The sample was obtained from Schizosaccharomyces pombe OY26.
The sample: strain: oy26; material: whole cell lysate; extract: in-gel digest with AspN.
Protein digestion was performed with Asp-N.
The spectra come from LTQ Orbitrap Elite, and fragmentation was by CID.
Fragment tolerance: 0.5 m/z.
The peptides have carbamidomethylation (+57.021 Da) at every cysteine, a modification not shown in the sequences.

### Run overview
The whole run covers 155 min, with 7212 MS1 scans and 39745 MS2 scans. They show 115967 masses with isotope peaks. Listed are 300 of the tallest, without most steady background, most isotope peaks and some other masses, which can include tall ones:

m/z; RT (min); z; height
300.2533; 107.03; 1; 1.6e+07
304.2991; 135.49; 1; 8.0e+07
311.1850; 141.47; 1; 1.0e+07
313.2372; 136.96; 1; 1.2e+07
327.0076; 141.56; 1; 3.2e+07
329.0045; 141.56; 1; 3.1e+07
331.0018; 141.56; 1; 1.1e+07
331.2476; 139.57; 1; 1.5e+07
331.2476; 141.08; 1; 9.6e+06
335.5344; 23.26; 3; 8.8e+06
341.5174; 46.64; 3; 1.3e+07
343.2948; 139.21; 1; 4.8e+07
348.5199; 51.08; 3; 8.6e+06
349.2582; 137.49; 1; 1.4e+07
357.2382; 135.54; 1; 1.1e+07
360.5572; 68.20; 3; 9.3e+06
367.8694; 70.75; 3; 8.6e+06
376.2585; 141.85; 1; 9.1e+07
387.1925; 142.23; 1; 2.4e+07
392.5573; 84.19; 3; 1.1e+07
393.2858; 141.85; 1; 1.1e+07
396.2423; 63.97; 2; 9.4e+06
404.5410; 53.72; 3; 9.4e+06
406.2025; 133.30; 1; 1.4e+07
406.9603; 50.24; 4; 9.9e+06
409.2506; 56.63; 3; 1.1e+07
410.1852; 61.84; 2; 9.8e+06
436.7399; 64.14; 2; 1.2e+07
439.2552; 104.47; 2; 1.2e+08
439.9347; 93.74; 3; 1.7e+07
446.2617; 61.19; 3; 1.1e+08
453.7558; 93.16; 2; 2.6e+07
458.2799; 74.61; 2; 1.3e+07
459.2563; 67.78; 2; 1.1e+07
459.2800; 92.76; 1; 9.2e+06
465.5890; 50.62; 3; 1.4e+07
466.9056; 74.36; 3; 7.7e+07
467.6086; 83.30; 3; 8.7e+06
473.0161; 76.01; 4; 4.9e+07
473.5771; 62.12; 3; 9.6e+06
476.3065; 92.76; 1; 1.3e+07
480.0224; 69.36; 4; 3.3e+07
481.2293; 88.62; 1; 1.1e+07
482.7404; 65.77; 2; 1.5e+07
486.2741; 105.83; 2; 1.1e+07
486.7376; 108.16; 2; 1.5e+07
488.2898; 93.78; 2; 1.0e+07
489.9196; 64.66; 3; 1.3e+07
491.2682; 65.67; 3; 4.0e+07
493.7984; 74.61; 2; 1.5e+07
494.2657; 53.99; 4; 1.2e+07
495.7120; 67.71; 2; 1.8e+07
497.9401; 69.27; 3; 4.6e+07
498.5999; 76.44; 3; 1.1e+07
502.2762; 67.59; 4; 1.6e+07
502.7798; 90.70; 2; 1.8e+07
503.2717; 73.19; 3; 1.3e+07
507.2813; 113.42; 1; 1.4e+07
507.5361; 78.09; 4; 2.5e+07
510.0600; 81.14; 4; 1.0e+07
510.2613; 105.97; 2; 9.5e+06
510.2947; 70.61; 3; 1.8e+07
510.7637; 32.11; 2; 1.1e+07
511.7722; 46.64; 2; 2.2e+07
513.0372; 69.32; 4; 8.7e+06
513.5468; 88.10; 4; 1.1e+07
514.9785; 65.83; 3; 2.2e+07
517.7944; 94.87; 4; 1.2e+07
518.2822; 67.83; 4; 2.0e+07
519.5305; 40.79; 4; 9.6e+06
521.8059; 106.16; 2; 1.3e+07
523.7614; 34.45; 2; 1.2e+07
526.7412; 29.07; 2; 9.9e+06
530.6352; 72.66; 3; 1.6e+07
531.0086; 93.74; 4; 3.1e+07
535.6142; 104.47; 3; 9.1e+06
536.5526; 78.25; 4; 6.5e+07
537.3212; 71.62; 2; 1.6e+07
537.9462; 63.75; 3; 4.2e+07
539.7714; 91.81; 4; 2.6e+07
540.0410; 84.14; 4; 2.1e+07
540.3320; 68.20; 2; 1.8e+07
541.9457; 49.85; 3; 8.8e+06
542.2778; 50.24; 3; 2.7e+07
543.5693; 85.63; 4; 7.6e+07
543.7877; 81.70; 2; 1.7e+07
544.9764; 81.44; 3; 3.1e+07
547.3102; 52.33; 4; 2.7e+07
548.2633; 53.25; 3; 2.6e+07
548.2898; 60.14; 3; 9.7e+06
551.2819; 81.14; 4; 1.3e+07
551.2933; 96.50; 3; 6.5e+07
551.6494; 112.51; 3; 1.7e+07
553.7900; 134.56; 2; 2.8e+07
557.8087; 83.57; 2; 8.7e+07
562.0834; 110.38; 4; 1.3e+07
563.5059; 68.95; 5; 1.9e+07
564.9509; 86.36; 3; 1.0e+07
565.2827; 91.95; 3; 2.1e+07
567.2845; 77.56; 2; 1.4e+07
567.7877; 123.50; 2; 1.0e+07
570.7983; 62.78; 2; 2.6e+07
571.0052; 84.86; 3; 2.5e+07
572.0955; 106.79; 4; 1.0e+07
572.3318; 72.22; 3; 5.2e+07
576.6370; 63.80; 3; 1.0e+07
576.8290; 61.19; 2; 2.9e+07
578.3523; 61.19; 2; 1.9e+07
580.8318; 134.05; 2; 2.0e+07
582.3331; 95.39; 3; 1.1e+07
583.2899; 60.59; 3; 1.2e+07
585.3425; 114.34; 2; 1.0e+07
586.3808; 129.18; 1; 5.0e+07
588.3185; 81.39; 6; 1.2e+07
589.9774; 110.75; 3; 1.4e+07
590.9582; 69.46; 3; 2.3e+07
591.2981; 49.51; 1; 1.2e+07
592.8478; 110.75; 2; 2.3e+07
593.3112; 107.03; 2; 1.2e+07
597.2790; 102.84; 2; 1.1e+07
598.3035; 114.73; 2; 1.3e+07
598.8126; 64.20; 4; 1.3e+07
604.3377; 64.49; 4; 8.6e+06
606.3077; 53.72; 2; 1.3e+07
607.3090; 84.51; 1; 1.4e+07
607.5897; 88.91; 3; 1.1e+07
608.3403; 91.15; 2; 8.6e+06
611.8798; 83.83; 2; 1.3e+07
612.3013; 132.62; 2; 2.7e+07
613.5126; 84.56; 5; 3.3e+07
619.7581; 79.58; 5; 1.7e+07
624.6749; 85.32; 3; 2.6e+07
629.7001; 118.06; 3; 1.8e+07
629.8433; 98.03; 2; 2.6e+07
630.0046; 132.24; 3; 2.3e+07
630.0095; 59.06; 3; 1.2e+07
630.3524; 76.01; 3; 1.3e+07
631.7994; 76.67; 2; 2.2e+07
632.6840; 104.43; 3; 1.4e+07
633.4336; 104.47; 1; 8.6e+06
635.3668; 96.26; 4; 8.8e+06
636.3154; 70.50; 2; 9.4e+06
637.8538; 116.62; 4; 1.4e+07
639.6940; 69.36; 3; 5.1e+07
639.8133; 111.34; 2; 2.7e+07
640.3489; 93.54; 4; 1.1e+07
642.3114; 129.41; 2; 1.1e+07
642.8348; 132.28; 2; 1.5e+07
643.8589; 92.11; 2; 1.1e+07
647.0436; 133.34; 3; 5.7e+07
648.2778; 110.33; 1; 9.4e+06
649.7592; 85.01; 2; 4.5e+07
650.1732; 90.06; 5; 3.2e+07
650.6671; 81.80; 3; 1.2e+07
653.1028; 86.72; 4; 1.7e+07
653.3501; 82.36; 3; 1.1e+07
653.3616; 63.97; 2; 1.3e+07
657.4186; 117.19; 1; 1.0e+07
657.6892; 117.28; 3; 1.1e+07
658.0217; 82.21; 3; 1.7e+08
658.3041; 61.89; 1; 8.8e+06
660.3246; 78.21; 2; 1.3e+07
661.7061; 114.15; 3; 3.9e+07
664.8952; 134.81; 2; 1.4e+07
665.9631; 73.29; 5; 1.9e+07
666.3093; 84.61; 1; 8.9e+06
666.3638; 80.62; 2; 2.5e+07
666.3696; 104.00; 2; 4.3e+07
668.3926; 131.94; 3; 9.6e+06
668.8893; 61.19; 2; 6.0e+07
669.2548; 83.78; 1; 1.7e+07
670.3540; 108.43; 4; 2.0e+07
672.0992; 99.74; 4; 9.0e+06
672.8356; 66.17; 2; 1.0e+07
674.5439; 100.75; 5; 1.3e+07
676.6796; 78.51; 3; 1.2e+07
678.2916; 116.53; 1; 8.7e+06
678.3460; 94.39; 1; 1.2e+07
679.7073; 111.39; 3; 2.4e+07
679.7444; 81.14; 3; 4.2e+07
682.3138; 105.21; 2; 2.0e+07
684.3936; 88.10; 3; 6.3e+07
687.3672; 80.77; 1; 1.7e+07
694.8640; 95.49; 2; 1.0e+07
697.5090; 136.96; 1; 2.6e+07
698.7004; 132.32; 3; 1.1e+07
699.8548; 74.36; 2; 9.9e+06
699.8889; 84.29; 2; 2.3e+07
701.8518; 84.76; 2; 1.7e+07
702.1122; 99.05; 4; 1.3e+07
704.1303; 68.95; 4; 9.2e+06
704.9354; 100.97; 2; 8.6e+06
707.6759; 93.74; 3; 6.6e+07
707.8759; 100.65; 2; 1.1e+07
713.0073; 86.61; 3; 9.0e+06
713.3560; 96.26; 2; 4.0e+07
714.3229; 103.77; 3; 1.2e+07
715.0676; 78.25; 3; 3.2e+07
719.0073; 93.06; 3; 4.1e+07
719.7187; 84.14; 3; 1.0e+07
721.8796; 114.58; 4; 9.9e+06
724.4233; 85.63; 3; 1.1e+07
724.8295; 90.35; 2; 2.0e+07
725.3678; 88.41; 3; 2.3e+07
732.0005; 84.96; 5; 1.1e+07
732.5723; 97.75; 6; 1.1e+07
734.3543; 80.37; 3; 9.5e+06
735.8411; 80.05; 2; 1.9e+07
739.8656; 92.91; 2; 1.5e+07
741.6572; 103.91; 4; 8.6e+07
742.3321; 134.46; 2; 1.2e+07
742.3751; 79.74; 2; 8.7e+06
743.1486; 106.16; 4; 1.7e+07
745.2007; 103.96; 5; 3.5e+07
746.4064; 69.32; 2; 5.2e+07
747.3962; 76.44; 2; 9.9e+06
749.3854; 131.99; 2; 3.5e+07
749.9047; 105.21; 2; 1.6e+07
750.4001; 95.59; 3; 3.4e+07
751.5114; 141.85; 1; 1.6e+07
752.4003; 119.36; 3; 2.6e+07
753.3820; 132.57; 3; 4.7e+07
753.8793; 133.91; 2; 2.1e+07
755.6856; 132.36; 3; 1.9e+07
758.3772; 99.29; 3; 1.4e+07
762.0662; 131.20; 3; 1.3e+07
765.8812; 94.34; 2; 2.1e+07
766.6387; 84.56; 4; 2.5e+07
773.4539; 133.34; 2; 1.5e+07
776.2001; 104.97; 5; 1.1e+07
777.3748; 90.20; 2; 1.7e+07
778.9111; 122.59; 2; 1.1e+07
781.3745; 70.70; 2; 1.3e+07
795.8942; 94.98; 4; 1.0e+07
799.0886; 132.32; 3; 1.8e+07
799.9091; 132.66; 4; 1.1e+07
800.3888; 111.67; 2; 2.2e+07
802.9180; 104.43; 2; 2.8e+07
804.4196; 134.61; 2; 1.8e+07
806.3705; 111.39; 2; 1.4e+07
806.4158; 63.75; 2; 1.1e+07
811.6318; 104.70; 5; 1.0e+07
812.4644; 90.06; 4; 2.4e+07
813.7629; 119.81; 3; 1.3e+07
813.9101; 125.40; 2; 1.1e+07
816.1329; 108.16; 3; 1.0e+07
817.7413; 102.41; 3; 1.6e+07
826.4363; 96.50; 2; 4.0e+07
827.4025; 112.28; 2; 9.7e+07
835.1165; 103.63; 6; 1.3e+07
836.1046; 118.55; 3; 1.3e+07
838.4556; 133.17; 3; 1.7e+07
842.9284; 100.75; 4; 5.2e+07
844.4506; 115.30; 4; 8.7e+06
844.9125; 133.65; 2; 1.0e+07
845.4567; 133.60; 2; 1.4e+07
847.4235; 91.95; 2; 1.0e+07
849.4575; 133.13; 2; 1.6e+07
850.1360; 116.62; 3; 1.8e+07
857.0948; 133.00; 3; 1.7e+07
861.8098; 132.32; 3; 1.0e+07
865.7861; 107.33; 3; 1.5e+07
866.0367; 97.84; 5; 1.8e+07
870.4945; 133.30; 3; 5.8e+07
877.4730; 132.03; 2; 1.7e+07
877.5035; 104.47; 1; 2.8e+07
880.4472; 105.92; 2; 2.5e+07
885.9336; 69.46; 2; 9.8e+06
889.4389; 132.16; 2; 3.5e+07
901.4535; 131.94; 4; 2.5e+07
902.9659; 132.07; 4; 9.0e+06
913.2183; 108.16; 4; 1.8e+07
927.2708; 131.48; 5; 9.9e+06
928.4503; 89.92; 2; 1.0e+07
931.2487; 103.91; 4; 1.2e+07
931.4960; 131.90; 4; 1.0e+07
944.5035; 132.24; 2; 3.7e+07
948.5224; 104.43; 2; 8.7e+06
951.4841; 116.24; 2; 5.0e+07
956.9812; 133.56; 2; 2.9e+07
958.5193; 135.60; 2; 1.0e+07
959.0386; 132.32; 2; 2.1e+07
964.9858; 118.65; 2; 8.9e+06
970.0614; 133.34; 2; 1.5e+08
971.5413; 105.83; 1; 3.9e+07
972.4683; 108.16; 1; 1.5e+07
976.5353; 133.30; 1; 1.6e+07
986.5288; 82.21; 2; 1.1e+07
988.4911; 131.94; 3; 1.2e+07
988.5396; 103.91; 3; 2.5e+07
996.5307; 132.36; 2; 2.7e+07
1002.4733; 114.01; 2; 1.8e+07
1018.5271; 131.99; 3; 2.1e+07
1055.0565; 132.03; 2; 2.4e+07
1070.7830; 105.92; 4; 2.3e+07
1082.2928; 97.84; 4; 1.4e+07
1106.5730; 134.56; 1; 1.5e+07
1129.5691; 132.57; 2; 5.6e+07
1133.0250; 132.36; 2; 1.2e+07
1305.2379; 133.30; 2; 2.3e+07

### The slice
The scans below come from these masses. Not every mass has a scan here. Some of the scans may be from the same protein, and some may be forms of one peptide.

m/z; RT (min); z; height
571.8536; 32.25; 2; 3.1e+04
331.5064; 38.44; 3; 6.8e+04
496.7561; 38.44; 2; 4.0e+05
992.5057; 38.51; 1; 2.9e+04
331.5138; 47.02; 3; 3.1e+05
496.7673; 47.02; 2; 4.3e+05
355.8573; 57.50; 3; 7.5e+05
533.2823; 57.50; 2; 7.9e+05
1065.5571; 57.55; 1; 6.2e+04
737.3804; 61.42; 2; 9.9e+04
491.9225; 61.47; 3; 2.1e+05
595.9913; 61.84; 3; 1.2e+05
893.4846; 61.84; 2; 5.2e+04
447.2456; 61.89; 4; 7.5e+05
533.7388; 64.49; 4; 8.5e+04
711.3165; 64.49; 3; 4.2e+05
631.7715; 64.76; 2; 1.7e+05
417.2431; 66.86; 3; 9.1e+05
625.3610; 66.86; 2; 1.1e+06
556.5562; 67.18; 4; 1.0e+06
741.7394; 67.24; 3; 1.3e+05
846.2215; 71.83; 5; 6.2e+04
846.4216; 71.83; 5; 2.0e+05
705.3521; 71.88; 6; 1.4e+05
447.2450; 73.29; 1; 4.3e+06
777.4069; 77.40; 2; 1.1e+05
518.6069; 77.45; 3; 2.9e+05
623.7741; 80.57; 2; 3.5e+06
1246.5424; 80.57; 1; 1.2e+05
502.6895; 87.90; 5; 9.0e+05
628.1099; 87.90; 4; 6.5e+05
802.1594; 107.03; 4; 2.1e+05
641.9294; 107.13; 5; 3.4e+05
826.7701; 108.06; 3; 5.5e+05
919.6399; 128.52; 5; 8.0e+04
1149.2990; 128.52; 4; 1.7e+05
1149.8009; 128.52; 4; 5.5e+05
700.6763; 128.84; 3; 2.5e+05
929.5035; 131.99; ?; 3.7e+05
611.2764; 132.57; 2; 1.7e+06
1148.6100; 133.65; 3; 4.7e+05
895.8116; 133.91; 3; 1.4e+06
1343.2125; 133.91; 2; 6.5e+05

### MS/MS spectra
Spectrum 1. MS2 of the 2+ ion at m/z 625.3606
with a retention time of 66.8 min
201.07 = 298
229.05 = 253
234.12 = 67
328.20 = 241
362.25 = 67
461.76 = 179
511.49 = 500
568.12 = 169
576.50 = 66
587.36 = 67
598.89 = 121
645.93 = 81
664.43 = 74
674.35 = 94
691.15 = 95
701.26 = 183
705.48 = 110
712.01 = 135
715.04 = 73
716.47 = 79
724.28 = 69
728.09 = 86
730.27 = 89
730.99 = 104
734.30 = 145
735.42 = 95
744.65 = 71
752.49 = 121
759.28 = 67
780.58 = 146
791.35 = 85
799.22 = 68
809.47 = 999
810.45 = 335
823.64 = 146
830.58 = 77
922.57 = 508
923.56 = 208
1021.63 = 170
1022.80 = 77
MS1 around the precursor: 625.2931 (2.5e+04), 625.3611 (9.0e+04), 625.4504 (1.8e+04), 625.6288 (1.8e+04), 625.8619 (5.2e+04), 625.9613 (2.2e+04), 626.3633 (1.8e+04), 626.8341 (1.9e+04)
Identified fragments: 234.12 y2 | 362.25 y3 | 752.49 y6 | 809.47 y7 | 922.57 y8 | 461.76 y8++ | 1021.63 y9 | 511.49 y9++ | 568.12 y10++ | 229.05 b2 | 328.20 b3 | 201.07 a2 | 810.45 y7 isotope | 923.56 y8 isotope | 1022.80 y9 isotope
Suggested sequence: DIVLGQYVKSK
Estimated probability: 0.99
Also possible: none in contention
Source protein: Glucose-6-phosphate 1-dehydrogenase (zwf1, O00091)

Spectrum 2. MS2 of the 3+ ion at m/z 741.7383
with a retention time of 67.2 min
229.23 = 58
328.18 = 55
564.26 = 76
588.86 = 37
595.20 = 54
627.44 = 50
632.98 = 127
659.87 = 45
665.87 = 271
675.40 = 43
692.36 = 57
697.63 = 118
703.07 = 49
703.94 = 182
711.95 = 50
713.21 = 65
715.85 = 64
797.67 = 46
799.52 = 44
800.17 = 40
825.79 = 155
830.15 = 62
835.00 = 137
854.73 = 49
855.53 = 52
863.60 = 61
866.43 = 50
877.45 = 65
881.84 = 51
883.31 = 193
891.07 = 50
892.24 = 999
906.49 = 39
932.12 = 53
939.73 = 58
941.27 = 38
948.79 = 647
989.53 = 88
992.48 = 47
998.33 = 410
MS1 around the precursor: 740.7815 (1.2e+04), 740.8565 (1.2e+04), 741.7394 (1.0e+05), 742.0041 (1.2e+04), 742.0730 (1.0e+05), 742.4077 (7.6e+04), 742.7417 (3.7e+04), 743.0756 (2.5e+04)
Relative to scan 1, the neutral mass is about 973.49 Da heavier. Recurring here: scan 1's b3. Moved by the same mass, divided by the ion's charge: that scan's y8++ to 948.79 (y17++ here), y9++ to 998.33 (y18++ here).
Identified fragments: 564.26 y5 | 692.36 y6 | 877.45 y8 | 992.48 y9 | 799.52 y14++ | 863.60 y15++ | 892.24 y16++ | 948.79 y17++ | 632.98 y17+++ | 998.33 y18++ | 328.18 b3 | 675.40 y6-NH3 | 697.63 b19+++ or y19-H2O+++ | 883.31 y16-H2O++ or y16-NH3++
Suggested sequence: DIVLGQYVKSKDGKKPGYLD
Estimated probability: 0.99
Also possible: none in contention
Source protein: Glucose-6-phosphate 1-dehydrogenase (zwf1, O00091)

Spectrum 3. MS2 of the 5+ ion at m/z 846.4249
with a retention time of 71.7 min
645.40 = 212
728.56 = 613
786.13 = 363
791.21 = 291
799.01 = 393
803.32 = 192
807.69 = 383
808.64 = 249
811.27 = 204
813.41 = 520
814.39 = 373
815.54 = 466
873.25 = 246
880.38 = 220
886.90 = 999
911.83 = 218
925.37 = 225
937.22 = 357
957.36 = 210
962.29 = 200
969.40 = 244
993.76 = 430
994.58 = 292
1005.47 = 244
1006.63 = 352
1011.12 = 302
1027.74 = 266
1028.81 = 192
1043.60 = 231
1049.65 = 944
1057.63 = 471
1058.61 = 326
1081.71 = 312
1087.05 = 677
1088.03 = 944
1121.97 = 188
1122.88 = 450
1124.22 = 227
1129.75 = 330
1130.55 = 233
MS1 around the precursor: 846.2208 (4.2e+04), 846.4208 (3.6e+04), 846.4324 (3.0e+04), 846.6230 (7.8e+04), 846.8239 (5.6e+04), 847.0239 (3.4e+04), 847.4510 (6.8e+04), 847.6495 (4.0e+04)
Identified fragments: 645.40 y5 | 1011.12 y24+++ | 1087.05 y26+++ | 1129.75 y27+++ | 969.40 b8 | 1057.63 b18++ | 728.56 b12++ or b6 | 786.13 b13++ or b20+++ | 791.21 y18+++ or y6-NH3 | 1121.97 y17++ or b19++
Suggested sequence: DRITQNIKIDEEDSQAKEKLEEFKKRCSYYRGSY with an M+1 precursor
Estimated probability: 0.90
Also possible: none in contention
Source protein: Glucose-6-phosphate 1-dehydrogenase (zwf1, O00091)

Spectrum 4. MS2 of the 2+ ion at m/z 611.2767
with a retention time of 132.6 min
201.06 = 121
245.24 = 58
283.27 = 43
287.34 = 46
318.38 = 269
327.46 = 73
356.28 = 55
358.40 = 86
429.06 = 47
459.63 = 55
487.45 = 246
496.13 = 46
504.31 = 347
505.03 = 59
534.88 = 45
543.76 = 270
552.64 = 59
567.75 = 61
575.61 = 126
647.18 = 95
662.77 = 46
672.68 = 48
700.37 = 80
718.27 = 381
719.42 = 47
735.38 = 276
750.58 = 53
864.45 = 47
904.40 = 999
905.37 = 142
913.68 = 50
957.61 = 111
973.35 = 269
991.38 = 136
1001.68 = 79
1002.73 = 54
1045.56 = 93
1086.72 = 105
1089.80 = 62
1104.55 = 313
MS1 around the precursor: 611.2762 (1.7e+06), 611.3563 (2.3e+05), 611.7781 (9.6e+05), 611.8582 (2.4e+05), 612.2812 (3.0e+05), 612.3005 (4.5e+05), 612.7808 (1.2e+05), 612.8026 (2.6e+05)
Identified fragments: 318.38 y3 | 504.31 y4 | 735.38 y6 | 864.45 y7 | 245.24 b2 | 358.40 b3 | 647.18 b5 | 718.27 b6 | 904.40 b7 | 991.38 b8 | 1104.55 b9 | 700.37 b6-H2O | 973.35 b8-H2O | 719.42 b6 isotope | 905.37 b7 isotope
Suggested sequence: DELECAWSLV
Estimated probability: 0.99
Also possible: none in contention
Source protein: Glucose-6-phosphate 1-dehydrogenase (zwf1, O00091)

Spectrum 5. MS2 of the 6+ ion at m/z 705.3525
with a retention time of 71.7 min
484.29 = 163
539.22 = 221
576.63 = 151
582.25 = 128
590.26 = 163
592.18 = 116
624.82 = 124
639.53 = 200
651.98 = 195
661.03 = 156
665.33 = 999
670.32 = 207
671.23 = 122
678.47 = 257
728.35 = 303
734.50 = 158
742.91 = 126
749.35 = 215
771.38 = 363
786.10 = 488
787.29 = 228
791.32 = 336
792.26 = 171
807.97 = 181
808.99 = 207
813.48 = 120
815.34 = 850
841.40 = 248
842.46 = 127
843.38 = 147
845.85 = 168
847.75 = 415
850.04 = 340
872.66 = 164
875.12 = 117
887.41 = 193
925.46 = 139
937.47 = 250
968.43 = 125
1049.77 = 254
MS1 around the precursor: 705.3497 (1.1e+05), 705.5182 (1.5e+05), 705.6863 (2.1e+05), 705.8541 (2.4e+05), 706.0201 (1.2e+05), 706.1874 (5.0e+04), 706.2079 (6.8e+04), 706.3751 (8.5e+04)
Identified fragments: 670.32 y10++ | 734.50 y11++ | 728.35 b6 | 841.40 b7 | 786.10 b13++ or b20+++ | 791.32 y18+++ or y6-NH3 | 842.46 b7 isotope
Suggested sequence: DRITQNIKIDEEDSQAKEKLEEFKKRCSYYRGSY
Estimated probability: 0.90
Also possible: none in contention
Source protein: Glucose-6-phosphate 1-dehydrogenase (zwf1, O00091)

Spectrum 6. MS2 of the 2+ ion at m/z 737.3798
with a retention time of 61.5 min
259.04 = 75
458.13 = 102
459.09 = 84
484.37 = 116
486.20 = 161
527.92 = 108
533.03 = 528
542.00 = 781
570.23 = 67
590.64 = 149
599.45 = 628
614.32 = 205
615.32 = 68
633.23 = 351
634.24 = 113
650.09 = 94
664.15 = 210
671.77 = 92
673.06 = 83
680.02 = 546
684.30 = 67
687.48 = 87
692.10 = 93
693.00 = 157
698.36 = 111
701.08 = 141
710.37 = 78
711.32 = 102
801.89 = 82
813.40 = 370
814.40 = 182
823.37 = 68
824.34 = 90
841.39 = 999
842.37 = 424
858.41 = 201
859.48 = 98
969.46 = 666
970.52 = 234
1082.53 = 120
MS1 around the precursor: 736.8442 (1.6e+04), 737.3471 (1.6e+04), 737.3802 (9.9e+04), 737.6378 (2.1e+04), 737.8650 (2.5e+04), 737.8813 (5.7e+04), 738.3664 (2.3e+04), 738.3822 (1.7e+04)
Identified fragments: 633.23 y5 | 680.02 y11++ | 486.20 b4 | 614.32 b5 | 841.39 b7 | 969.46 b8 | 1082.53 b9 | 542.00 b9++ | 599.45 b10++ | 259.04 y2-H2O | 710.37 b6-H2O | 711.32 b6-NH3 | 823.37 b7-H2O | 824.34 b7-NH3 | 458.13 a4 | 634.24 y5 isotope | 842.37 b7 isotope | 970.52 b8 isotope
Suggested sequence: DRITQNIKIDEE
Estimated probability: 0.99
Also possible: none in contention
Source protein: Glucose-6-phosphate 1-dehydrogenase (zwf1, O00091)

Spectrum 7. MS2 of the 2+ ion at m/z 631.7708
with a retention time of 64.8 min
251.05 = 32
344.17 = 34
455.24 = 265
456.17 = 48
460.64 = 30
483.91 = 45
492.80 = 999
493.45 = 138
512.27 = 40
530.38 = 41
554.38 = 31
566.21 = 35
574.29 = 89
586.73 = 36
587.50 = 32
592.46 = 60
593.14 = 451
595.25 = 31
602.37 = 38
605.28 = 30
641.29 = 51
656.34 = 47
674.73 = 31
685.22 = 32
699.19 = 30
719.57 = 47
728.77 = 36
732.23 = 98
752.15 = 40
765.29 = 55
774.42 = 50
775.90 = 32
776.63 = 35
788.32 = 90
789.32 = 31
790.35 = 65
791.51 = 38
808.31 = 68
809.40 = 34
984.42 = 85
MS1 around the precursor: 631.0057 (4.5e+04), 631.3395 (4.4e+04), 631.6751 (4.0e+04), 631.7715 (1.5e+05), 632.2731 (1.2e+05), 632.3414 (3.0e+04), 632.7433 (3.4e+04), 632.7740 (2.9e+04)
Identified fragments: 455.24 y4 | 641.29 y6 | 788.32 y7 | 984.42 y9 | 492.80 y9++ | 574.29 y10++ | 808.31 b7 | 790.35 b7-H2O | 251.05 a2 | 456.17 y4 isotope | 789.32 y7 isotope | 791.51 b7-H2O isotope | 809.40 b7 isotope
Suggested sequence: DYPVM[Oxidation]SVPSDH
Estimated probability: 0.99
Also possible: none in contention
Source protein: Glucose-6-phosphate 1-dehydrogenase (zwf1, O00091)

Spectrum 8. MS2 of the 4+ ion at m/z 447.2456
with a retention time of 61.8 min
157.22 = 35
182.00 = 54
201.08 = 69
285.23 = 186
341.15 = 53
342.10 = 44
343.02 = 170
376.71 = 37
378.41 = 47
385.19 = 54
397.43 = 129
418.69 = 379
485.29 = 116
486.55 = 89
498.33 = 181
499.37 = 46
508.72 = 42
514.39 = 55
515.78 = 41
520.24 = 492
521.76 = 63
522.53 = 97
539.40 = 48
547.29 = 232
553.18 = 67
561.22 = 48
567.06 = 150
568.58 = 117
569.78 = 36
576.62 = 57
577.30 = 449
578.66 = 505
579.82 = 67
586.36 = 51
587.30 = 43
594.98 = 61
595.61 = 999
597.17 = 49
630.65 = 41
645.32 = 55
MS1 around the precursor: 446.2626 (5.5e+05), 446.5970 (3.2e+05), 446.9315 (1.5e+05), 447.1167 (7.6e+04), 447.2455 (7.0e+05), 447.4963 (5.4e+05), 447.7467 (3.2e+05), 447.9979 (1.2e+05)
Identified fragments: 285.23 y2 | 485.29 y8++ | 567.06 y9++ | 595.61 y10++ | 397.43 y10+++ | 520.24 y13+++ | 385.19 b3 | 498.33 b4 | 547.29 b14+++ | 201.08 a2 | 499.37 b4 isotope
Suggested sequence: DIRIVGYARSKIEHE
Estimated probability: 0.99
Also possible: none in contention
Source protein: Glucose-6-phosphate 1-dehydrogenase (zwf1, O00091)

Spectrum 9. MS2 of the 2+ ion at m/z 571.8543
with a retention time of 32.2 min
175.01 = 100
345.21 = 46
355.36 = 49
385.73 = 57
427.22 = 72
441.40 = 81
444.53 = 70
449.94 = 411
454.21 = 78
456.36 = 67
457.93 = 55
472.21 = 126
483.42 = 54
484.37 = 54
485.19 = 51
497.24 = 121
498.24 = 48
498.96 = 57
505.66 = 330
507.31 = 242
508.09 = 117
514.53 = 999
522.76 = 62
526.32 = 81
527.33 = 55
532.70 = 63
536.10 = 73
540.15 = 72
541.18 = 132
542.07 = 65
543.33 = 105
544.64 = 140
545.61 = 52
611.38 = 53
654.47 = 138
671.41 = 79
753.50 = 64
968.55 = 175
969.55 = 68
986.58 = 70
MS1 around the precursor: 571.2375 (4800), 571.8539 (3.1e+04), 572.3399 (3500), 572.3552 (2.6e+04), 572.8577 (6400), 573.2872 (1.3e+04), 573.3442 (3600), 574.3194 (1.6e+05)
Identified fragments: 175.01 y1 | 543.33 y4 | 385.73 y6++ | 449.94 y7++ | 514.53 y8++ | 472.21 b4 | 968.55 b8 | 427.22 y3-NH3 | 526.32 y4-NH3 | 654.47 y5-NH3 | 753.50 y6-NH3 | 454.21 b4-H2O | 345.21 a3 | 969.55 b8 isotope
Suggested sequence: DEKVKVLRR
Estimated probability: 0.99
Also possible: none in contention
Source protein: Glucose-6-phosphate 1-dehydrogenase (zwf1, O00091)

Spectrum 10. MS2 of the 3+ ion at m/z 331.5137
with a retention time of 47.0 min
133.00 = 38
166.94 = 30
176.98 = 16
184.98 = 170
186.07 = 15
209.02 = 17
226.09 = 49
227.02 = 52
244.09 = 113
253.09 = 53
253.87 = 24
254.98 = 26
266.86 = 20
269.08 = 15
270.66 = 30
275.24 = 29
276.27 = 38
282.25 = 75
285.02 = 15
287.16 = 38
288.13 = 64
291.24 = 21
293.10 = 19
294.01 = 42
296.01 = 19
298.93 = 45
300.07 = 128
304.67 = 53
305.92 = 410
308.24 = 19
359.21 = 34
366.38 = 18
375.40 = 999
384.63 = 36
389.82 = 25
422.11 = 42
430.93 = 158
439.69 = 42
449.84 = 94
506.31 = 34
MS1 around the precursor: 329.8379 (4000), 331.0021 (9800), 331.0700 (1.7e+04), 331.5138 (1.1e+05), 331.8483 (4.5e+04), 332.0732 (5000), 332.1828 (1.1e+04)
Identified fragments: 288.13 y2 | 359.21 y3 | 506.31 y4 | 375.40 y6++ | 226.09 b2-H2O | 244.09 b2 or b4++
Suggested sequence: DQSRFARI
Estimated probability: 0.98
Also possible: none in contention
Source protein: Glucose-6-phosphate 1-dehydrogenase (zwf1, O00091)

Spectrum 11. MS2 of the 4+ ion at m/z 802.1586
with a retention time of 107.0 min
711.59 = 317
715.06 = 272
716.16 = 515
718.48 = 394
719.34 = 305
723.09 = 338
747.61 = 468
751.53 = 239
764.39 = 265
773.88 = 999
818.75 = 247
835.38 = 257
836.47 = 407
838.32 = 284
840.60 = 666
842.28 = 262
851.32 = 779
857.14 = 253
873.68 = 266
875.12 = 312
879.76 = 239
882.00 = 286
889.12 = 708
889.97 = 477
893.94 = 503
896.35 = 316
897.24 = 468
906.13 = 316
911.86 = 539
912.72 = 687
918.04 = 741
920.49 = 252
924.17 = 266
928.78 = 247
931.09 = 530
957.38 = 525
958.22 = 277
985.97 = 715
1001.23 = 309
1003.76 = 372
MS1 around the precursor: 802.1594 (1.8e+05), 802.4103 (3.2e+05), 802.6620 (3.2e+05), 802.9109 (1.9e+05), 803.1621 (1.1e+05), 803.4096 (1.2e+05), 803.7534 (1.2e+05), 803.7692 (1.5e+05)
Identified fragments: 764.39 b13++ | 715.06 b12++ or y11++ | 851.32 y7 or b21+++
Suggested sequence: DHYLGKEMVQNLVHLRFCNPVISHLW
Estimated probability: 0.90
Also possible: none in contention
Source protein: Glucose-6-phosphate 1-dehydrogenase (zwf1, O00091)

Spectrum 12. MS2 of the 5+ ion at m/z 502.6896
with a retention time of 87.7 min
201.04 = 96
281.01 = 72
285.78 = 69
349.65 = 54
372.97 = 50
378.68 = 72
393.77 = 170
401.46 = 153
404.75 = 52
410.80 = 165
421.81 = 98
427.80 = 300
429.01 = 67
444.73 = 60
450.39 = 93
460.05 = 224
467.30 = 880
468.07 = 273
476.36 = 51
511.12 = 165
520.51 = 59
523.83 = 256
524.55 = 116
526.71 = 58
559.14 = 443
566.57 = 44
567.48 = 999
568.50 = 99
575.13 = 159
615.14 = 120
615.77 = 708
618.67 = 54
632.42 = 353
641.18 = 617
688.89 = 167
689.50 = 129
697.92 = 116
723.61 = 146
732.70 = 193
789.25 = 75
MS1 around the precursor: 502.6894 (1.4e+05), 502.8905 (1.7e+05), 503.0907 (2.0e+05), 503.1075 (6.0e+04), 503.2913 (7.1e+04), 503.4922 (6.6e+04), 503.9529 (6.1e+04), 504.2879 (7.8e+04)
Identified fragments: 285.78 y5++ | 393.77 y7++ | 467.30 y8++ | 567.48 y10++ | 641.18 y11++ | 427.80 y11+++ | 401.46 b7++ | 559.14 b10++ | 615.77 b11++ | 410.80 b11+++ | 789.25 b14++ | 723.61 b13-H2O++ | 201.04 a2
Suggested sequence: DLSKKKTFPALFSLFSEGRLPK
Estimated probability: 0.90
Also possible: none in contention
Source protein: Glucose-6-phosphate 1-dehydrogenase (zwf1, O00091)

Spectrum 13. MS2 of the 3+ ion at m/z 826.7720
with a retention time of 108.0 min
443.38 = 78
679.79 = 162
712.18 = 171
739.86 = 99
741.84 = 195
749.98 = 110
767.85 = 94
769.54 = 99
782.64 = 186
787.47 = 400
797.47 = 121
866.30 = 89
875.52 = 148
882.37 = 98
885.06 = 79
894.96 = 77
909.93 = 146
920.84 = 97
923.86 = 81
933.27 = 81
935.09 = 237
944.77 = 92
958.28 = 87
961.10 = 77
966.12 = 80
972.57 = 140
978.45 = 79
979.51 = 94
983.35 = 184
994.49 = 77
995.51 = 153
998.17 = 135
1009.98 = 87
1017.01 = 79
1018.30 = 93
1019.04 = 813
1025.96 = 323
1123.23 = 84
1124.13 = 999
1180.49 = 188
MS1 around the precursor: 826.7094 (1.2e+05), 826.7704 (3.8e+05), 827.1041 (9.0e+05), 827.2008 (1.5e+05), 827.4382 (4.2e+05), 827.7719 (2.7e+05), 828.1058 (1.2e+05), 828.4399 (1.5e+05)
Identified fragments: 443.38 y4 | 1025.96 y18++ | 741.84 b12++ | 983.35 b17++ | 1180.49 b21++ | 787.47 b21+++ | 979.51 y10-H2O | 797.47 y15-H2O++ | 935.09 y17-H2O++
Suggested sequence: DEAIYFKMNIKQPGLSEAPLLT
Estimated probability: 0.90
Also possible: none in contention
Source protein: Glucose-6-phosphate 1-dehydrogenase (zwf1, O00091)

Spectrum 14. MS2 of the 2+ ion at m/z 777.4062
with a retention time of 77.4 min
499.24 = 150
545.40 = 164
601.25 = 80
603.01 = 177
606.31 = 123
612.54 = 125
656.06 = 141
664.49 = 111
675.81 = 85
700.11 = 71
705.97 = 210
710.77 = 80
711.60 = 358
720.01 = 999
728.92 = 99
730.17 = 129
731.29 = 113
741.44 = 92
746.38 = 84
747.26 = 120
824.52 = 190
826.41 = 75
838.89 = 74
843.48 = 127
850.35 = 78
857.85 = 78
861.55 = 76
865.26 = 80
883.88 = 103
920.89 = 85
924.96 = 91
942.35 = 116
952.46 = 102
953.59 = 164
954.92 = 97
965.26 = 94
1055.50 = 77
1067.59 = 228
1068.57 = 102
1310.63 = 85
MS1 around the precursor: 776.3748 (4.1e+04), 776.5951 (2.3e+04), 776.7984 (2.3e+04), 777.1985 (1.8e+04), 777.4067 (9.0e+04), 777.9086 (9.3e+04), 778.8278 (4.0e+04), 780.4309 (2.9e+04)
Identified fragments: 499.24 y4 | 612.54 y5 | 711.60 y6 | 824.52 y7 | 953.59 y8 | 1067.59 y9 | 603.01 y10++ | 601.25 b5 | 730.17 b6 | 843.48 b7 | 942.35 b8 | 1055.50 b9 | 606.31 b10++ | 1310.63 b11 | 656.06 b11++ | 826.41 b7-NH3 | 720.01 y12++ or b12++ | 1068.57 y9 isotope
Suggested sequence: DAYHNELVIRVQP
Estimated probability: 0.99
Also possible: none in contention
Source protein: Glucose-6-phosphate 1-dehydrogenase (zwf1, O00091)

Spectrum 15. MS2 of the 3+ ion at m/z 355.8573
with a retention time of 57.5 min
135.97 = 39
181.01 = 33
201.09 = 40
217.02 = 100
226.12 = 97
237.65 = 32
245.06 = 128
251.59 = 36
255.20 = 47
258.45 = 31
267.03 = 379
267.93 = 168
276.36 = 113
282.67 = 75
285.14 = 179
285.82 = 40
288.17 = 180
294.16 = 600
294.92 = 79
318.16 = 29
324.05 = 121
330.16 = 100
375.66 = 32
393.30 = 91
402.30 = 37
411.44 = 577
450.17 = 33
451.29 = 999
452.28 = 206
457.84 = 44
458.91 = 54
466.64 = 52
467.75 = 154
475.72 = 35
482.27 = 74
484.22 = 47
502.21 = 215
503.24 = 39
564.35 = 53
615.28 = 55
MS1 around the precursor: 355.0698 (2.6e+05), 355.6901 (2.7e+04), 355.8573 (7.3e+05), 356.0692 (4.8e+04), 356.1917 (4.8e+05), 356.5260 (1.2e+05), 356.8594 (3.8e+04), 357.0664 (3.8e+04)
Identified fragments: 288.17 y2 | 451.29 y3 | 226.12 y3++ | 564.35 y4 | 282.67 y4++ | 411.44 y6++ | 475.72 y7++ | 245.06 b2 | 502.21 b4 | 251.59 b4++ | 615.28 b5 | 467.75 b7++ | 484.22 b4-H2O | 217.02 a2 | 135.97 imm. Y | 452.28 y3 isotope | 503.24 b4 isotope
Suggested sequence: DEKEIYRI
Estimated probability: 0.99
Also possible: none in contention
Source protein: Glucose-6-phosphate 1-dehydrogenase (zwf1, O00091)

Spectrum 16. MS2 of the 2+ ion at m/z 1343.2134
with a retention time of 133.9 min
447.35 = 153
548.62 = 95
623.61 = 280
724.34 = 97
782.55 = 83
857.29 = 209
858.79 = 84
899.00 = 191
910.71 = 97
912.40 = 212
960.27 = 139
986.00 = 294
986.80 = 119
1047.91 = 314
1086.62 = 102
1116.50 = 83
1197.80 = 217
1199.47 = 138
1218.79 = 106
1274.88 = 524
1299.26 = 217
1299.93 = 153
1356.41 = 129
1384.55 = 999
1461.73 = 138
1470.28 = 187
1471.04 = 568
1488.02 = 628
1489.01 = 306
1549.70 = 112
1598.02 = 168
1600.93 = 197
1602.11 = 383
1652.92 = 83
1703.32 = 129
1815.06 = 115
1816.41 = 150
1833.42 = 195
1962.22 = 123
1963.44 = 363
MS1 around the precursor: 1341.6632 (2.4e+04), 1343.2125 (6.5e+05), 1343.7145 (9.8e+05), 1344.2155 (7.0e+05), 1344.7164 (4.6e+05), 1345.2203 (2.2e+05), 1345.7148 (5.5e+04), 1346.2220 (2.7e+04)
Identified fragments: 623.61 y6 | 724.34 y7 | 1047.91 b9 | 1488.02 b13 | 1833.42 b16 | 1470.28 b13-H2O | 1471.04 b13-NH3 | 1962.22 b17 or y18-NH3 | 1489.01 b13 isotope
Suggested sequence: DIVQNHLVQILTLLTMETPTTFSA
Estimated probability: 0.90
Also possible: none in contention
Source protein: Glucose-6-phosphate 1-dehydrogenase (zwf1, O00091)

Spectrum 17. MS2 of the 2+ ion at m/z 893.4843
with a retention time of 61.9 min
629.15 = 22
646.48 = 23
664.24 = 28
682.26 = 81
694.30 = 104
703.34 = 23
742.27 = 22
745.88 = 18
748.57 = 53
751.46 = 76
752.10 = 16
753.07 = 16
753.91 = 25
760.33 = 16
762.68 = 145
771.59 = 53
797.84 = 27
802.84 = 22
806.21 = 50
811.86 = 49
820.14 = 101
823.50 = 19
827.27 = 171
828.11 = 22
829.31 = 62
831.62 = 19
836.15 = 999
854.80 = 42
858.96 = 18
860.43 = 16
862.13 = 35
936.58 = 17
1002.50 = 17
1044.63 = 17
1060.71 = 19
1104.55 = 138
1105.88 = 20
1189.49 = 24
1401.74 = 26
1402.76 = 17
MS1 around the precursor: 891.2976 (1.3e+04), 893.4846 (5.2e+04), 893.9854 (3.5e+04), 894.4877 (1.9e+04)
Identified fragments: 742.27 y6 | 1189.49 y10 | 1401.74 y12 | 836.15 y14++ | 820.14 b14++ | 827.27 y14-H2O++ or y14-NH3++ | 1402.76 y12 isotope
Suggested sequence: DIRIVGYARSKIEHE
Estimated probability: 0.90
Also possible: none in contention
Source protein: Glucose-6-phosphate 1-dehydrogenase (zwf1, O00091)

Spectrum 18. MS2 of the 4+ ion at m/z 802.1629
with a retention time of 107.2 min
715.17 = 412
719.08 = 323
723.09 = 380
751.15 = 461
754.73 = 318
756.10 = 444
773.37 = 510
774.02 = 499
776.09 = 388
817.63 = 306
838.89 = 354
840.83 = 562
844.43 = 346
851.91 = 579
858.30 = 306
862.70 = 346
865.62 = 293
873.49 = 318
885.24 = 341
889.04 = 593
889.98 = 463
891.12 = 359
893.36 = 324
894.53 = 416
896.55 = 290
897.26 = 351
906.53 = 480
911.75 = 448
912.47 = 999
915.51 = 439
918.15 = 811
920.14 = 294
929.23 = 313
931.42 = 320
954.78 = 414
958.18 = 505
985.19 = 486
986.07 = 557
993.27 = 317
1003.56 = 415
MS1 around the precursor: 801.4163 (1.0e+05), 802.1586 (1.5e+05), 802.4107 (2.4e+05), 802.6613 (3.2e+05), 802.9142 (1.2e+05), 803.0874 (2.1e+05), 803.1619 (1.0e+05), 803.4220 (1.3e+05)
Identified fragments: no assignments
Suggested sequence: DHYLGKEMVQNLVHLRFCNPVISHLW
Estimated probability: 0.90
Also possible: none in contention
Source protein: Glucose-6-phosphate 1-dehydrogenase (zwf1, O00091)

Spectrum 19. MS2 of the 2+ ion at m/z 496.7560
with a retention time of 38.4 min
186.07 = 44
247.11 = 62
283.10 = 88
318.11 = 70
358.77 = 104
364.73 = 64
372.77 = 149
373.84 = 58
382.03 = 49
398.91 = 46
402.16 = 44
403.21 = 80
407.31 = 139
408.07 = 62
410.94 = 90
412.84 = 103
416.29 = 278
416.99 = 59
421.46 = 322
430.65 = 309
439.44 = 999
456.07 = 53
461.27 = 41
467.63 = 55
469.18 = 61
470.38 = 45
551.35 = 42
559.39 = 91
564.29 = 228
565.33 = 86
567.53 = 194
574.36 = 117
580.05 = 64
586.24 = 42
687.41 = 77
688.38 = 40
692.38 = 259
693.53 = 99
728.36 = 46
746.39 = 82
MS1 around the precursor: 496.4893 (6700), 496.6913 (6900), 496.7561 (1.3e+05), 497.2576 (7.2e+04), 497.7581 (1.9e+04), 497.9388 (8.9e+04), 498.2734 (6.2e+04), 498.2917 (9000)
Identified fragments: 247.11 y2 | 564.29 y5 | 692.38 y6 | 410.94 y7++ | 439.44 y8++ | 746.39 b7 | 283.10 b3-H2O | 728.36 b7-H2O | 421.46 b8-H2O++ | 430.65 b8++ or y8-H2O++ | 693.53 y6 isotope
Suggested sequence: DGKKPGYLD
Estimated probability: 0.99
Also possible: none in contention
Source protein: Glucose-6-phosphate 1-dehydrogenase (zwf1, O00091)

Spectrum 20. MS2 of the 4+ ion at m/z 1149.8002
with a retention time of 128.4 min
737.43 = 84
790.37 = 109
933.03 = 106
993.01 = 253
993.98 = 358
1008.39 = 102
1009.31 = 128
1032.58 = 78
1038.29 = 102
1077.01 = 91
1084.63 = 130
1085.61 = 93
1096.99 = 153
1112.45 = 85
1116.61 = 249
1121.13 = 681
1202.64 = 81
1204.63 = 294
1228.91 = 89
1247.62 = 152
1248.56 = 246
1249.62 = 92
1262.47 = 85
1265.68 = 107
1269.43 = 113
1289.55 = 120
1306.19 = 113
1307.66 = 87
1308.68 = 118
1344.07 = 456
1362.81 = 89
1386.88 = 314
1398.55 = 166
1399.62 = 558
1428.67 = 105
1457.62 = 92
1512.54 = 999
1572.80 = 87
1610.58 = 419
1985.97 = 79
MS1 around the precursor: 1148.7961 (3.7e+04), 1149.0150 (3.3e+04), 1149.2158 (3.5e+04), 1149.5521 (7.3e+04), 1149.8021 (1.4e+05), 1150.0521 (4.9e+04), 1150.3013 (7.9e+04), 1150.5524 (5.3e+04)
Identified fragments: 790.37 y6 | 1265.68 y10 | 1428.67 y11 | 993.01 y16++ | 1398.55 y23++ | 933.03 y23+++ | 1008.39 y25+++ | 1116.61 y28+++ | 1202.64 y30+++ | 737.43 b12++ | 1572.80 b13 | 1247.62 y10-H2O
Suggested sequence: DPLLKYMEEEKPVPEPYEYGSDGPECLYSFLKKFGYIY with an M+2 precursor
Estimated probability: 0.90
Also possible: none in contention
Source protein: Glucose-6-phosphate 1-dehydrogenase (zwf1, O00091)

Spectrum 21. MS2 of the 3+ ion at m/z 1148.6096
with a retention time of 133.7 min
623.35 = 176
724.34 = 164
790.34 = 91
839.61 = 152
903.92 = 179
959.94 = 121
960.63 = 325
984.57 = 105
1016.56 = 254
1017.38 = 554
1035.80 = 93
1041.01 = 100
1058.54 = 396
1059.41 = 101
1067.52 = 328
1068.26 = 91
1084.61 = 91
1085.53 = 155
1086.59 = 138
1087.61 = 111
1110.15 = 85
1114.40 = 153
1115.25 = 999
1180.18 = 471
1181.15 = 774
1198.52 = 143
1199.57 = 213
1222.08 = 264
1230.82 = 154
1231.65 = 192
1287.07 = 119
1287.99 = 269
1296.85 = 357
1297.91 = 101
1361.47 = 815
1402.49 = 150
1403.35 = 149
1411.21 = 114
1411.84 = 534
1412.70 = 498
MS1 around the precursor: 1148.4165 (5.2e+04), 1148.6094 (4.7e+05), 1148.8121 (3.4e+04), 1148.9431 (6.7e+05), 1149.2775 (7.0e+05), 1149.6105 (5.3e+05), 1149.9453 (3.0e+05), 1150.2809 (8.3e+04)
Identified fragments: 623.35 y6 | 724.34 y7 | 984.57 y9 | 1085.53 y10 | 1198.52 y11 | 1058.54 y19++ | 839.61 b15++ | 903.92 b16++ | 959.94 b17++ | 1016.56 b18++ | 1230.82 b22++ | 1411.21 b25++ | 1402.49 b25-H2O++ | 1067.52 b19++ or y10-H2O
Suggested sequence: DSSTIVRDIVQNHLVQILTLLTMETPTTFSA
Estimated probability: 0.90
Also possible: none in contention
Source protein: Glucose-6-phosphate 1-dehydrogenase (zwf1, O00091)

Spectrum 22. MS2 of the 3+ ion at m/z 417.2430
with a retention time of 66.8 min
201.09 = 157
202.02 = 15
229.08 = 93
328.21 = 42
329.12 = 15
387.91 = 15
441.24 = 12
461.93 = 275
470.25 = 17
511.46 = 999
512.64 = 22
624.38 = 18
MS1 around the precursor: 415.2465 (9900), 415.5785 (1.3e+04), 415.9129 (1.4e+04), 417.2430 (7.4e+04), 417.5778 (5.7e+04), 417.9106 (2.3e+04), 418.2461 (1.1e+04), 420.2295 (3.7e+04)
The same neutral mass as scan 1, at another charge and at about the same time. The peaks in common include scan 1's b2, b3, y8++ and y9++.
Identified fragments: 624.38 y5 | 461.93 y8++ | 511.46 y9++ | 229.08 b2 | 328.21 b3 | 441.24 b4 | 201.09 a2
Suggested sequence: DIVLGQYVKSK
Estimated probability: 0.90
Also possible: none in contention
Source protein: Glucose-6-phosphate 1-dehydrogenase (zwf1, O00091)

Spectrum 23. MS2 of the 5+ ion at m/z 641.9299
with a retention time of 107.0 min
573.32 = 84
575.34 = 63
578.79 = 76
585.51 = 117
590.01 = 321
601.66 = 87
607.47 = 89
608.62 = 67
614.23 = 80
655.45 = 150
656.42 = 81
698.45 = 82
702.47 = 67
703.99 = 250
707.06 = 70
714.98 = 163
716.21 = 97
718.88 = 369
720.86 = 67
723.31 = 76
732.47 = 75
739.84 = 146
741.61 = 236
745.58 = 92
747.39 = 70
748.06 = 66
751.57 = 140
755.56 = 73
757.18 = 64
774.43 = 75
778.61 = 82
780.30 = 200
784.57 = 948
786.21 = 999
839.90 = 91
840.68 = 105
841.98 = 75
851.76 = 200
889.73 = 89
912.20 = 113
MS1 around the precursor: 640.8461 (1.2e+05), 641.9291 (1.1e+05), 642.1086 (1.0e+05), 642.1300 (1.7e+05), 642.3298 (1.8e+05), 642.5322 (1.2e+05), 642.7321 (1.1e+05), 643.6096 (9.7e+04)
Identified fragments: 655.45 y5 | 839.90 y13++ | 786.21 b19+++ | 714.98 b12++ or y11++ | 889.73 y14++ or b15++ | 656.42 y5 isotope
Suggested sequence: DHYLGKEMVQNLVHLRFCNPVISHLW
Estimated probability: 0.90
Also possible: none in contention
Source protein: Glucose-6-phosphate 1-dehydrogenase (zwf1, O00091)

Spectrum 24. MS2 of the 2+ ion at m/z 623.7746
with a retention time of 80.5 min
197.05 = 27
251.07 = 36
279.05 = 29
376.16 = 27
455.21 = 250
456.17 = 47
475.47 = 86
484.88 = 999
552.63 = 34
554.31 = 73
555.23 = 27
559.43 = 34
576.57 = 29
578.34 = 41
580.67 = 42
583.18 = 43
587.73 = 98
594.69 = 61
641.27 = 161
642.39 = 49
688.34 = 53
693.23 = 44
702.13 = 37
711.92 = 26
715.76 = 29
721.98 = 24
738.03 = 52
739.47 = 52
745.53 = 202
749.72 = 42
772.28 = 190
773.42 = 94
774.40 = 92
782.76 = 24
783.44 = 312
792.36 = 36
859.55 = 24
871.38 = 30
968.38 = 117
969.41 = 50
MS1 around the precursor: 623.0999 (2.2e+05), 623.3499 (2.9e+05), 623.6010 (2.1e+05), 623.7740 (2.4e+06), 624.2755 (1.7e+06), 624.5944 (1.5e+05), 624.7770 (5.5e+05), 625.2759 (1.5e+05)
Relative to scan 7, this peptide measures about 15.99 Da lighter. The peaks in common include scan 7's y4 and y6. Moved by the same mass, divided by the ion's charge: scan 7's b7 to 792.36, y7 to 772.28, y9 to 968.38, y9++ to 484.88.
Identified fragments: 455.21 y4 | 554.31 y5 | 641.27 y6 | 772.28 y7 | 968.38 y9 | 484.88 y9++ | 279.05 b2 | 376.16 b3 | 693.23 b6 | 792.36 b7 | 251.07 a2 | 578.34 a5 | 456.17 y4 isotope | 555.23 y5 isotope | 642.39 y6 isotope | 773.42 y7 isotope | 969.41 y9 isotope
Suggested sequence: DYPVMSVPSDH
Estimated probability: 0.99
Also possible: none in contention
Source protein: Glucose-6-phosphate 1-dehydrogenase (zwf1, O00091)

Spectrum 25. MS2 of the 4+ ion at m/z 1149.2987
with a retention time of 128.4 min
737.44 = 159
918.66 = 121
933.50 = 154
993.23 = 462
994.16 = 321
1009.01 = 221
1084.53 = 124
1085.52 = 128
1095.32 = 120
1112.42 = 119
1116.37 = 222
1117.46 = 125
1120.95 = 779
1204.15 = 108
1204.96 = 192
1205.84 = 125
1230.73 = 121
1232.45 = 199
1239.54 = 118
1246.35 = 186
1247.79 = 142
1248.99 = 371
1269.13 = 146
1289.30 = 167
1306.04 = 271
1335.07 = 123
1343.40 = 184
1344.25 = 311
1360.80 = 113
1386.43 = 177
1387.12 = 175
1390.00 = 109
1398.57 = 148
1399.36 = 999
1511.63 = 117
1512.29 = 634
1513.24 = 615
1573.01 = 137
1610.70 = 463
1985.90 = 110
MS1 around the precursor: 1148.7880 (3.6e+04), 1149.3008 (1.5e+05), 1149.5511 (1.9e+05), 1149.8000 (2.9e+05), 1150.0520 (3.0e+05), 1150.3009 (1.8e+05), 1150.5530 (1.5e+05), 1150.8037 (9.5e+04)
Identified fragments: 918.66 y7 | 993.23 y16++ | 1204.15 y20++ | 1398.57 y23++ | 1511.63 y25++ | 1116.37 y28+++ | 1289.30 y32+++ | 1343.40 y33+++ | 737.44 b12++ | 1573.01 b13 | 1204.96 b20++ | 1360.80 b34+++ | 1247.79 y10-H2O or b21++
Suggested sequence: DPLLKYMEEEKPVPEPYEYGSDGPECLYSFLKKFGYIY
Estimated probability: 0.90
Also possible: none in contention
Source protein: Glucose-6-phosphate 1-dehydrogenase (zwf1, O00091)

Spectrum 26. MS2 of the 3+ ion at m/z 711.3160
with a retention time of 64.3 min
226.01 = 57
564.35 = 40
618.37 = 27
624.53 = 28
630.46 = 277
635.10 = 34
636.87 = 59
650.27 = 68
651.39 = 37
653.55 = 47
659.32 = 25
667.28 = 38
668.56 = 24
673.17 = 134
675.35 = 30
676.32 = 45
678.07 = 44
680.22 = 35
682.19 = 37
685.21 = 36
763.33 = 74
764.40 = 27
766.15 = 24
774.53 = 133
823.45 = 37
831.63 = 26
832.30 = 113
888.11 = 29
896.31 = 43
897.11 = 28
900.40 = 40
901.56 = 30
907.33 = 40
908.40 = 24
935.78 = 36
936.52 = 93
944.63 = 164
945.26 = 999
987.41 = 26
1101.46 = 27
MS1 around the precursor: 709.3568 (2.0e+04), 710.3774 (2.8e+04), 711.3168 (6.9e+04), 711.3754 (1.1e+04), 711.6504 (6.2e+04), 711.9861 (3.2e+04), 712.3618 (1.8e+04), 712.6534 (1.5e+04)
Identified fragments: 650.27 y5 | 763.33 y6 | 987.41 y8 | 1101.46 y9 | 774.53 y13++ | 832.30 y14++ | 896.31 y15++ | 945.26 y16++ | 630.46 y16+++ | 673.17 y17+++ | 685.21 b12++ | 651.39 y5 isotope | 764.40 y6 isotope
Suggested sequence: DKPEDFEGLNSHLCEREG
Estimated probability: 0.99
Also possible: none in contention
Source protein: Glucose-6-phosphate 1-dehydrogenase (zwf1, O00091)

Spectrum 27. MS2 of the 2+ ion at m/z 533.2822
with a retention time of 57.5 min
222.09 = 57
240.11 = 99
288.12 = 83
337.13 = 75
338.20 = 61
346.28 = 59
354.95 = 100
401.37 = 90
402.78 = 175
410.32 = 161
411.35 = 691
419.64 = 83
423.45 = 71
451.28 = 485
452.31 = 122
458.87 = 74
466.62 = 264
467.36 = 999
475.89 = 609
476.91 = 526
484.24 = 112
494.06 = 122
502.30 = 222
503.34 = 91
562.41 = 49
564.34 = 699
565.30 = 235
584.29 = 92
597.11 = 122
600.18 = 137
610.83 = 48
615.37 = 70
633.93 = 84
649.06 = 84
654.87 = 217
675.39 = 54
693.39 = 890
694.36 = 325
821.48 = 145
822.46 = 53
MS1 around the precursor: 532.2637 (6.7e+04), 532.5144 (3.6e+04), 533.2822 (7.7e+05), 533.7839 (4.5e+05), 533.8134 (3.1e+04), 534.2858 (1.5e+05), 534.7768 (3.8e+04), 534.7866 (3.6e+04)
The same neutral mass as scan 15, at another charge and at about the same time. Shared peaks include scan 15's b4, b5, y2, y3, y4, y6++ and y7++.
Identified fragments: 288.12 y2 | 451.28 y3 | 564.34 y4 | 693.39 y5 | 821.48 y6 | 411.35 y6++ | 475.89 y7++ | 502.30 b4 | 615.37 b5 | 675.39 y5-H2O | 484.24 b4-H2O | 452.31 y3 isotope | 503.34 b4 isotope | 565.30 y4 isotope | 694.36 y5 isotope | 822.46 y6 isotope
Suggested sequence: DEKEIYRI
Estimated probability: 0.99
Also possible: none in contention
Source protein: Glucose-6-phosphate 1-dehydrogenase (zwf1, O00091)

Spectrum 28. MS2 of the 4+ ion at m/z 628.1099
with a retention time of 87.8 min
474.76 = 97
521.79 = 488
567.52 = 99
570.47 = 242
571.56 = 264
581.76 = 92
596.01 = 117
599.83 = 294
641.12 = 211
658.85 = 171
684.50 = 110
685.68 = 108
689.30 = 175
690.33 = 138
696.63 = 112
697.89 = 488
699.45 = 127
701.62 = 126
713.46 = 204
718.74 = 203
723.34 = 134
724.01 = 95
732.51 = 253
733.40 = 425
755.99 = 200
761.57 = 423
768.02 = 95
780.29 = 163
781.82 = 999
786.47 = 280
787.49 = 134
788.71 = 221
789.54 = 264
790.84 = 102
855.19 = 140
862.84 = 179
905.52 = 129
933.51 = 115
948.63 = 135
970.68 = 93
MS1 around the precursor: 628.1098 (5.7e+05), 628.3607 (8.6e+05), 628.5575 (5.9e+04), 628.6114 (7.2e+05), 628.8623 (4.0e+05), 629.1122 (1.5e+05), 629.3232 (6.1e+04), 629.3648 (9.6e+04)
Identified fragments: 570.47 y5 | 699.45 y6 | 786.47 y7 | 933.51 y8 | 641.12 y11++ | 697.89 y12++ | 733.40 y13++ | 781.82 y14++ | 521.79 y14+++ | 855.19 y15++ | 905.52 y16++ | 761.57 y20+++ | 948.63 b8 | 862.84 b15++ | 970.68 b17++ | 732.51 b13++ or y19+++ | 787.49 y7 isotope
Suggested sequence: DLSKKKTFPALFSLFSEGRLPK
Estimated probability: 0.99
Also possible: none in contention
Source protein: Glucose-6-phosphate 1-dehydrogenase (zwf1, O00091)

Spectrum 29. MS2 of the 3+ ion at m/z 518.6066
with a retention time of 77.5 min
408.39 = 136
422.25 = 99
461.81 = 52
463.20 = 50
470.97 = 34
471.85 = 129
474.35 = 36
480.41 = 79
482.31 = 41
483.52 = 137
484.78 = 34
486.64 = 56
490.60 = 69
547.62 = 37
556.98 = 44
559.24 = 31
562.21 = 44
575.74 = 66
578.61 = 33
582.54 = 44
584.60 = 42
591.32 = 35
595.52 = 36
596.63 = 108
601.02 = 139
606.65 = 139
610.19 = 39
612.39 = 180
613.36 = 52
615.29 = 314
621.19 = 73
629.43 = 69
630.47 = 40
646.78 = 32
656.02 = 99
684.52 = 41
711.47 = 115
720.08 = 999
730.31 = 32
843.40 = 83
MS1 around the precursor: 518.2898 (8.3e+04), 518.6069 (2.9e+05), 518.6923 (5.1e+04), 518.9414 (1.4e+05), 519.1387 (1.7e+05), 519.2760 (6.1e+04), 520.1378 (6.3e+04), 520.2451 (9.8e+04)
Same neutral mass as scan 14, in a different charge state and at about the same time. Recurring here: that scan's b5, b6, b7, b10++, b11++, y5 and y6.
Identified fragments: 612.39 y5 | 711.47 y6 | 684.52 y11++ | 601.02 b5 | 730.31 b6 | 843.40 b7 | 422.25 b7++ | 471.85 b8++ | 606.65 b10++ | 656.02 b11++ | 720.08 y12++ or b12++ | 613.36 y5 isotope
Suggested sequence: DAYHNELVIRVQP
Estimated probability: 0.99
Also possible: none in contention
Source protein: Glucose-6-phosphate 1-dehydrogenase (zwf1, O00091)

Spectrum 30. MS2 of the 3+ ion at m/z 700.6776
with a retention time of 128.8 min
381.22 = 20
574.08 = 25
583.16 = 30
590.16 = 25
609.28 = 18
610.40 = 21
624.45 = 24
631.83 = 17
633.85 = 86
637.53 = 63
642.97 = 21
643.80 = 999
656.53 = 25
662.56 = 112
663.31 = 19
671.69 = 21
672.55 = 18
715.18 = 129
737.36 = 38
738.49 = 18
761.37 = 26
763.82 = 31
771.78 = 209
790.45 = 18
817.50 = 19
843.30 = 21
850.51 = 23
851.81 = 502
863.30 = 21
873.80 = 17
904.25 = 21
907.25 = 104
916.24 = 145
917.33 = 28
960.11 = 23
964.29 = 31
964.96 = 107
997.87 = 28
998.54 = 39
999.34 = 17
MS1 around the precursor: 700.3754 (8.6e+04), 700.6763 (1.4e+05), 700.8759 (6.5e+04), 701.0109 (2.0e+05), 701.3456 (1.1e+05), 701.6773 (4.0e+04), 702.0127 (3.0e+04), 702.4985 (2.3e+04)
Identified fragments: 590.16 y9++ | 715.18 y11++ | 771.78 y12++ | 851.81 y13++ | 916.24 y14++ | 964.96 y15++ | 643.80 y15+++ | 960.11 b16++ | 907.25 y14-H2O++ | 662.56 y16+++ or y5
Suggested sequence: DGPECLYSFLKKFGYIY
Estimated probability: 0.99
Also possible: none in contention
Source protein: Glucose-6-phosphate 1-dehydrogenase (zwf1, O00091)

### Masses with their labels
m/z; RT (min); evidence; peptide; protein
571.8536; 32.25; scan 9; DEKVKVLRR; zwf1
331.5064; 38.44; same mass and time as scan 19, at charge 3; DGKKPGYLD; zwf1
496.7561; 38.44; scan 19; DGKKPGYLD; zwf1
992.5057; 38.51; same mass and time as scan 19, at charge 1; DGKKPGYLD; zwf1
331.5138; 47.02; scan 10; DQSRFARI; zwf1
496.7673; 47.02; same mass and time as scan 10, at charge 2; DQSRFARI; zwf1
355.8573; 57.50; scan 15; DEKEIYRI; zwf1
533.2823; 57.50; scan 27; DEKEIYRI; zwf1
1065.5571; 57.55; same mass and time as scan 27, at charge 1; DEKEIYRI; zwf1
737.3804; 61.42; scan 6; DRITQNIKIDEE; zwf1
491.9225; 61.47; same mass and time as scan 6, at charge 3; DRITQNIKIDEE; zwf1
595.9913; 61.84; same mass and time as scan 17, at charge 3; DIRIVGYARSKIEHE; zwf1
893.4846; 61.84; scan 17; DIRIVGYARSKIEHE; zwf1
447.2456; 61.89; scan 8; DIRIVGYARSKIEHE; zwf1
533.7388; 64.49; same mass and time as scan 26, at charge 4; DKPEDFEGLNSHLCEREG; zwf1
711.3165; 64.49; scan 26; DKPEDFEGLNSHLCEREG; zwf1
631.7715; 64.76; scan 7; DYPVM[Oxidation]SVPSDH; zwf1
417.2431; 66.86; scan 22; DIVLGQYVKSK; zwf1
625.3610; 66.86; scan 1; DIVLGQYVKSK; zwf1
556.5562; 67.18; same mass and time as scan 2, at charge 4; DIVLGQYVKSKDGKKPGYLD; zwf1
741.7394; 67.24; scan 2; DIVLGQYVKSKDGKKPGYLD; zwf1
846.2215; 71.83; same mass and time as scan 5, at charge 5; DRITQNIKIDEEDSQAKEKLEEFKKRCSYYRGSY; zwf1
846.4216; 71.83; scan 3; DRITQNIKIDEEDSQAKEKLEEFKKRCSYYRGSY with an M+1 precursor; zwf1
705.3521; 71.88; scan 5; DRITQNIKIDEEDSQAKEKLEEFKKRCSYYRGSY; zwf1
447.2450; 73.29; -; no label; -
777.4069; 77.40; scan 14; DAYHNELVIRVQP; zwf1
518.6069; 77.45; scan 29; DAYHNELVIRVQP; zwf1
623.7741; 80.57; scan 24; DYPVMSVPSDH; zwf1
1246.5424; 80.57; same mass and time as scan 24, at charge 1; DYPVMSVPSDH; zwf1
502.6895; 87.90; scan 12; DLSKKKTFPALFSLFSEGRLPK; zwf1
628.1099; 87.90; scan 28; DLSKKKTFPALFSLFSEGRLPK; zwf1
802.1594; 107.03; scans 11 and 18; DHYLGKEMVQNLVHLRFCNPVISHLW; zwf1
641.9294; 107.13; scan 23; DHYLGKEMVQNLVHLRFCNPVISHLW; zwf1
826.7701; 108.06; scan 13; DEAIYFKMNIKQPGLSEAPLLT; zwf1
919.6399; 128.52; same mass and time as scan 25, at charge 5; DPLLKYMEEEKPVPEPYEYGSDGPECLYSFLKKFGYIY; zwf1
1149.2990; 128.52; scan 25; DPLLKYMEEEKPVPEPYEYGSDGPECLYSFLKKFGYIY; zwf1
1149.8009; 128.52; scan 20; DPLLKYMEEEKPVPEPYEYGSDGPECLYSFLKKFGYIY with an M+2 precursor; zwf1
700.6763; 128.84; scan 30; DGPECLYSFLKKFGYIY; zwf1
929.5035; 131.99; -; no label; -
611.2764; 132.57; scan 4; DELECAWSLV; zwf1
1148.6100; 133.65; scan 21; DSSTIVRDIVQNHLVQILTLLTMETPTTFSA; zwf1
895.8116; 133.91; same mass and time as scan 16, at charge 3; DIVQNHLVQILTLLTMETPTTFSA; zwf1
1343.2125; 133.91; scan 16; DIVQNHLVQILTLLTMETPTTFSA; zwf1

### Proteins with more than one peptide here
- Scans 1, 2, 3, 4, 5, 6, 7, 8, 9, 10, 11, 12, 13, 14, 15, 16, 17, 18, 19, 20, 21, 22, 23, 24, 25, 26, 27, 28, 29 and 30: 20 peptides of Glucose-6-phosphate 1-dehydrogenase (zwf1, O00091). These scans cover residues 22-58, 62-113, 176-209, 235-265, 270-278, 286-305, 364-398, 428-483 and 490-500 of its 500 residues.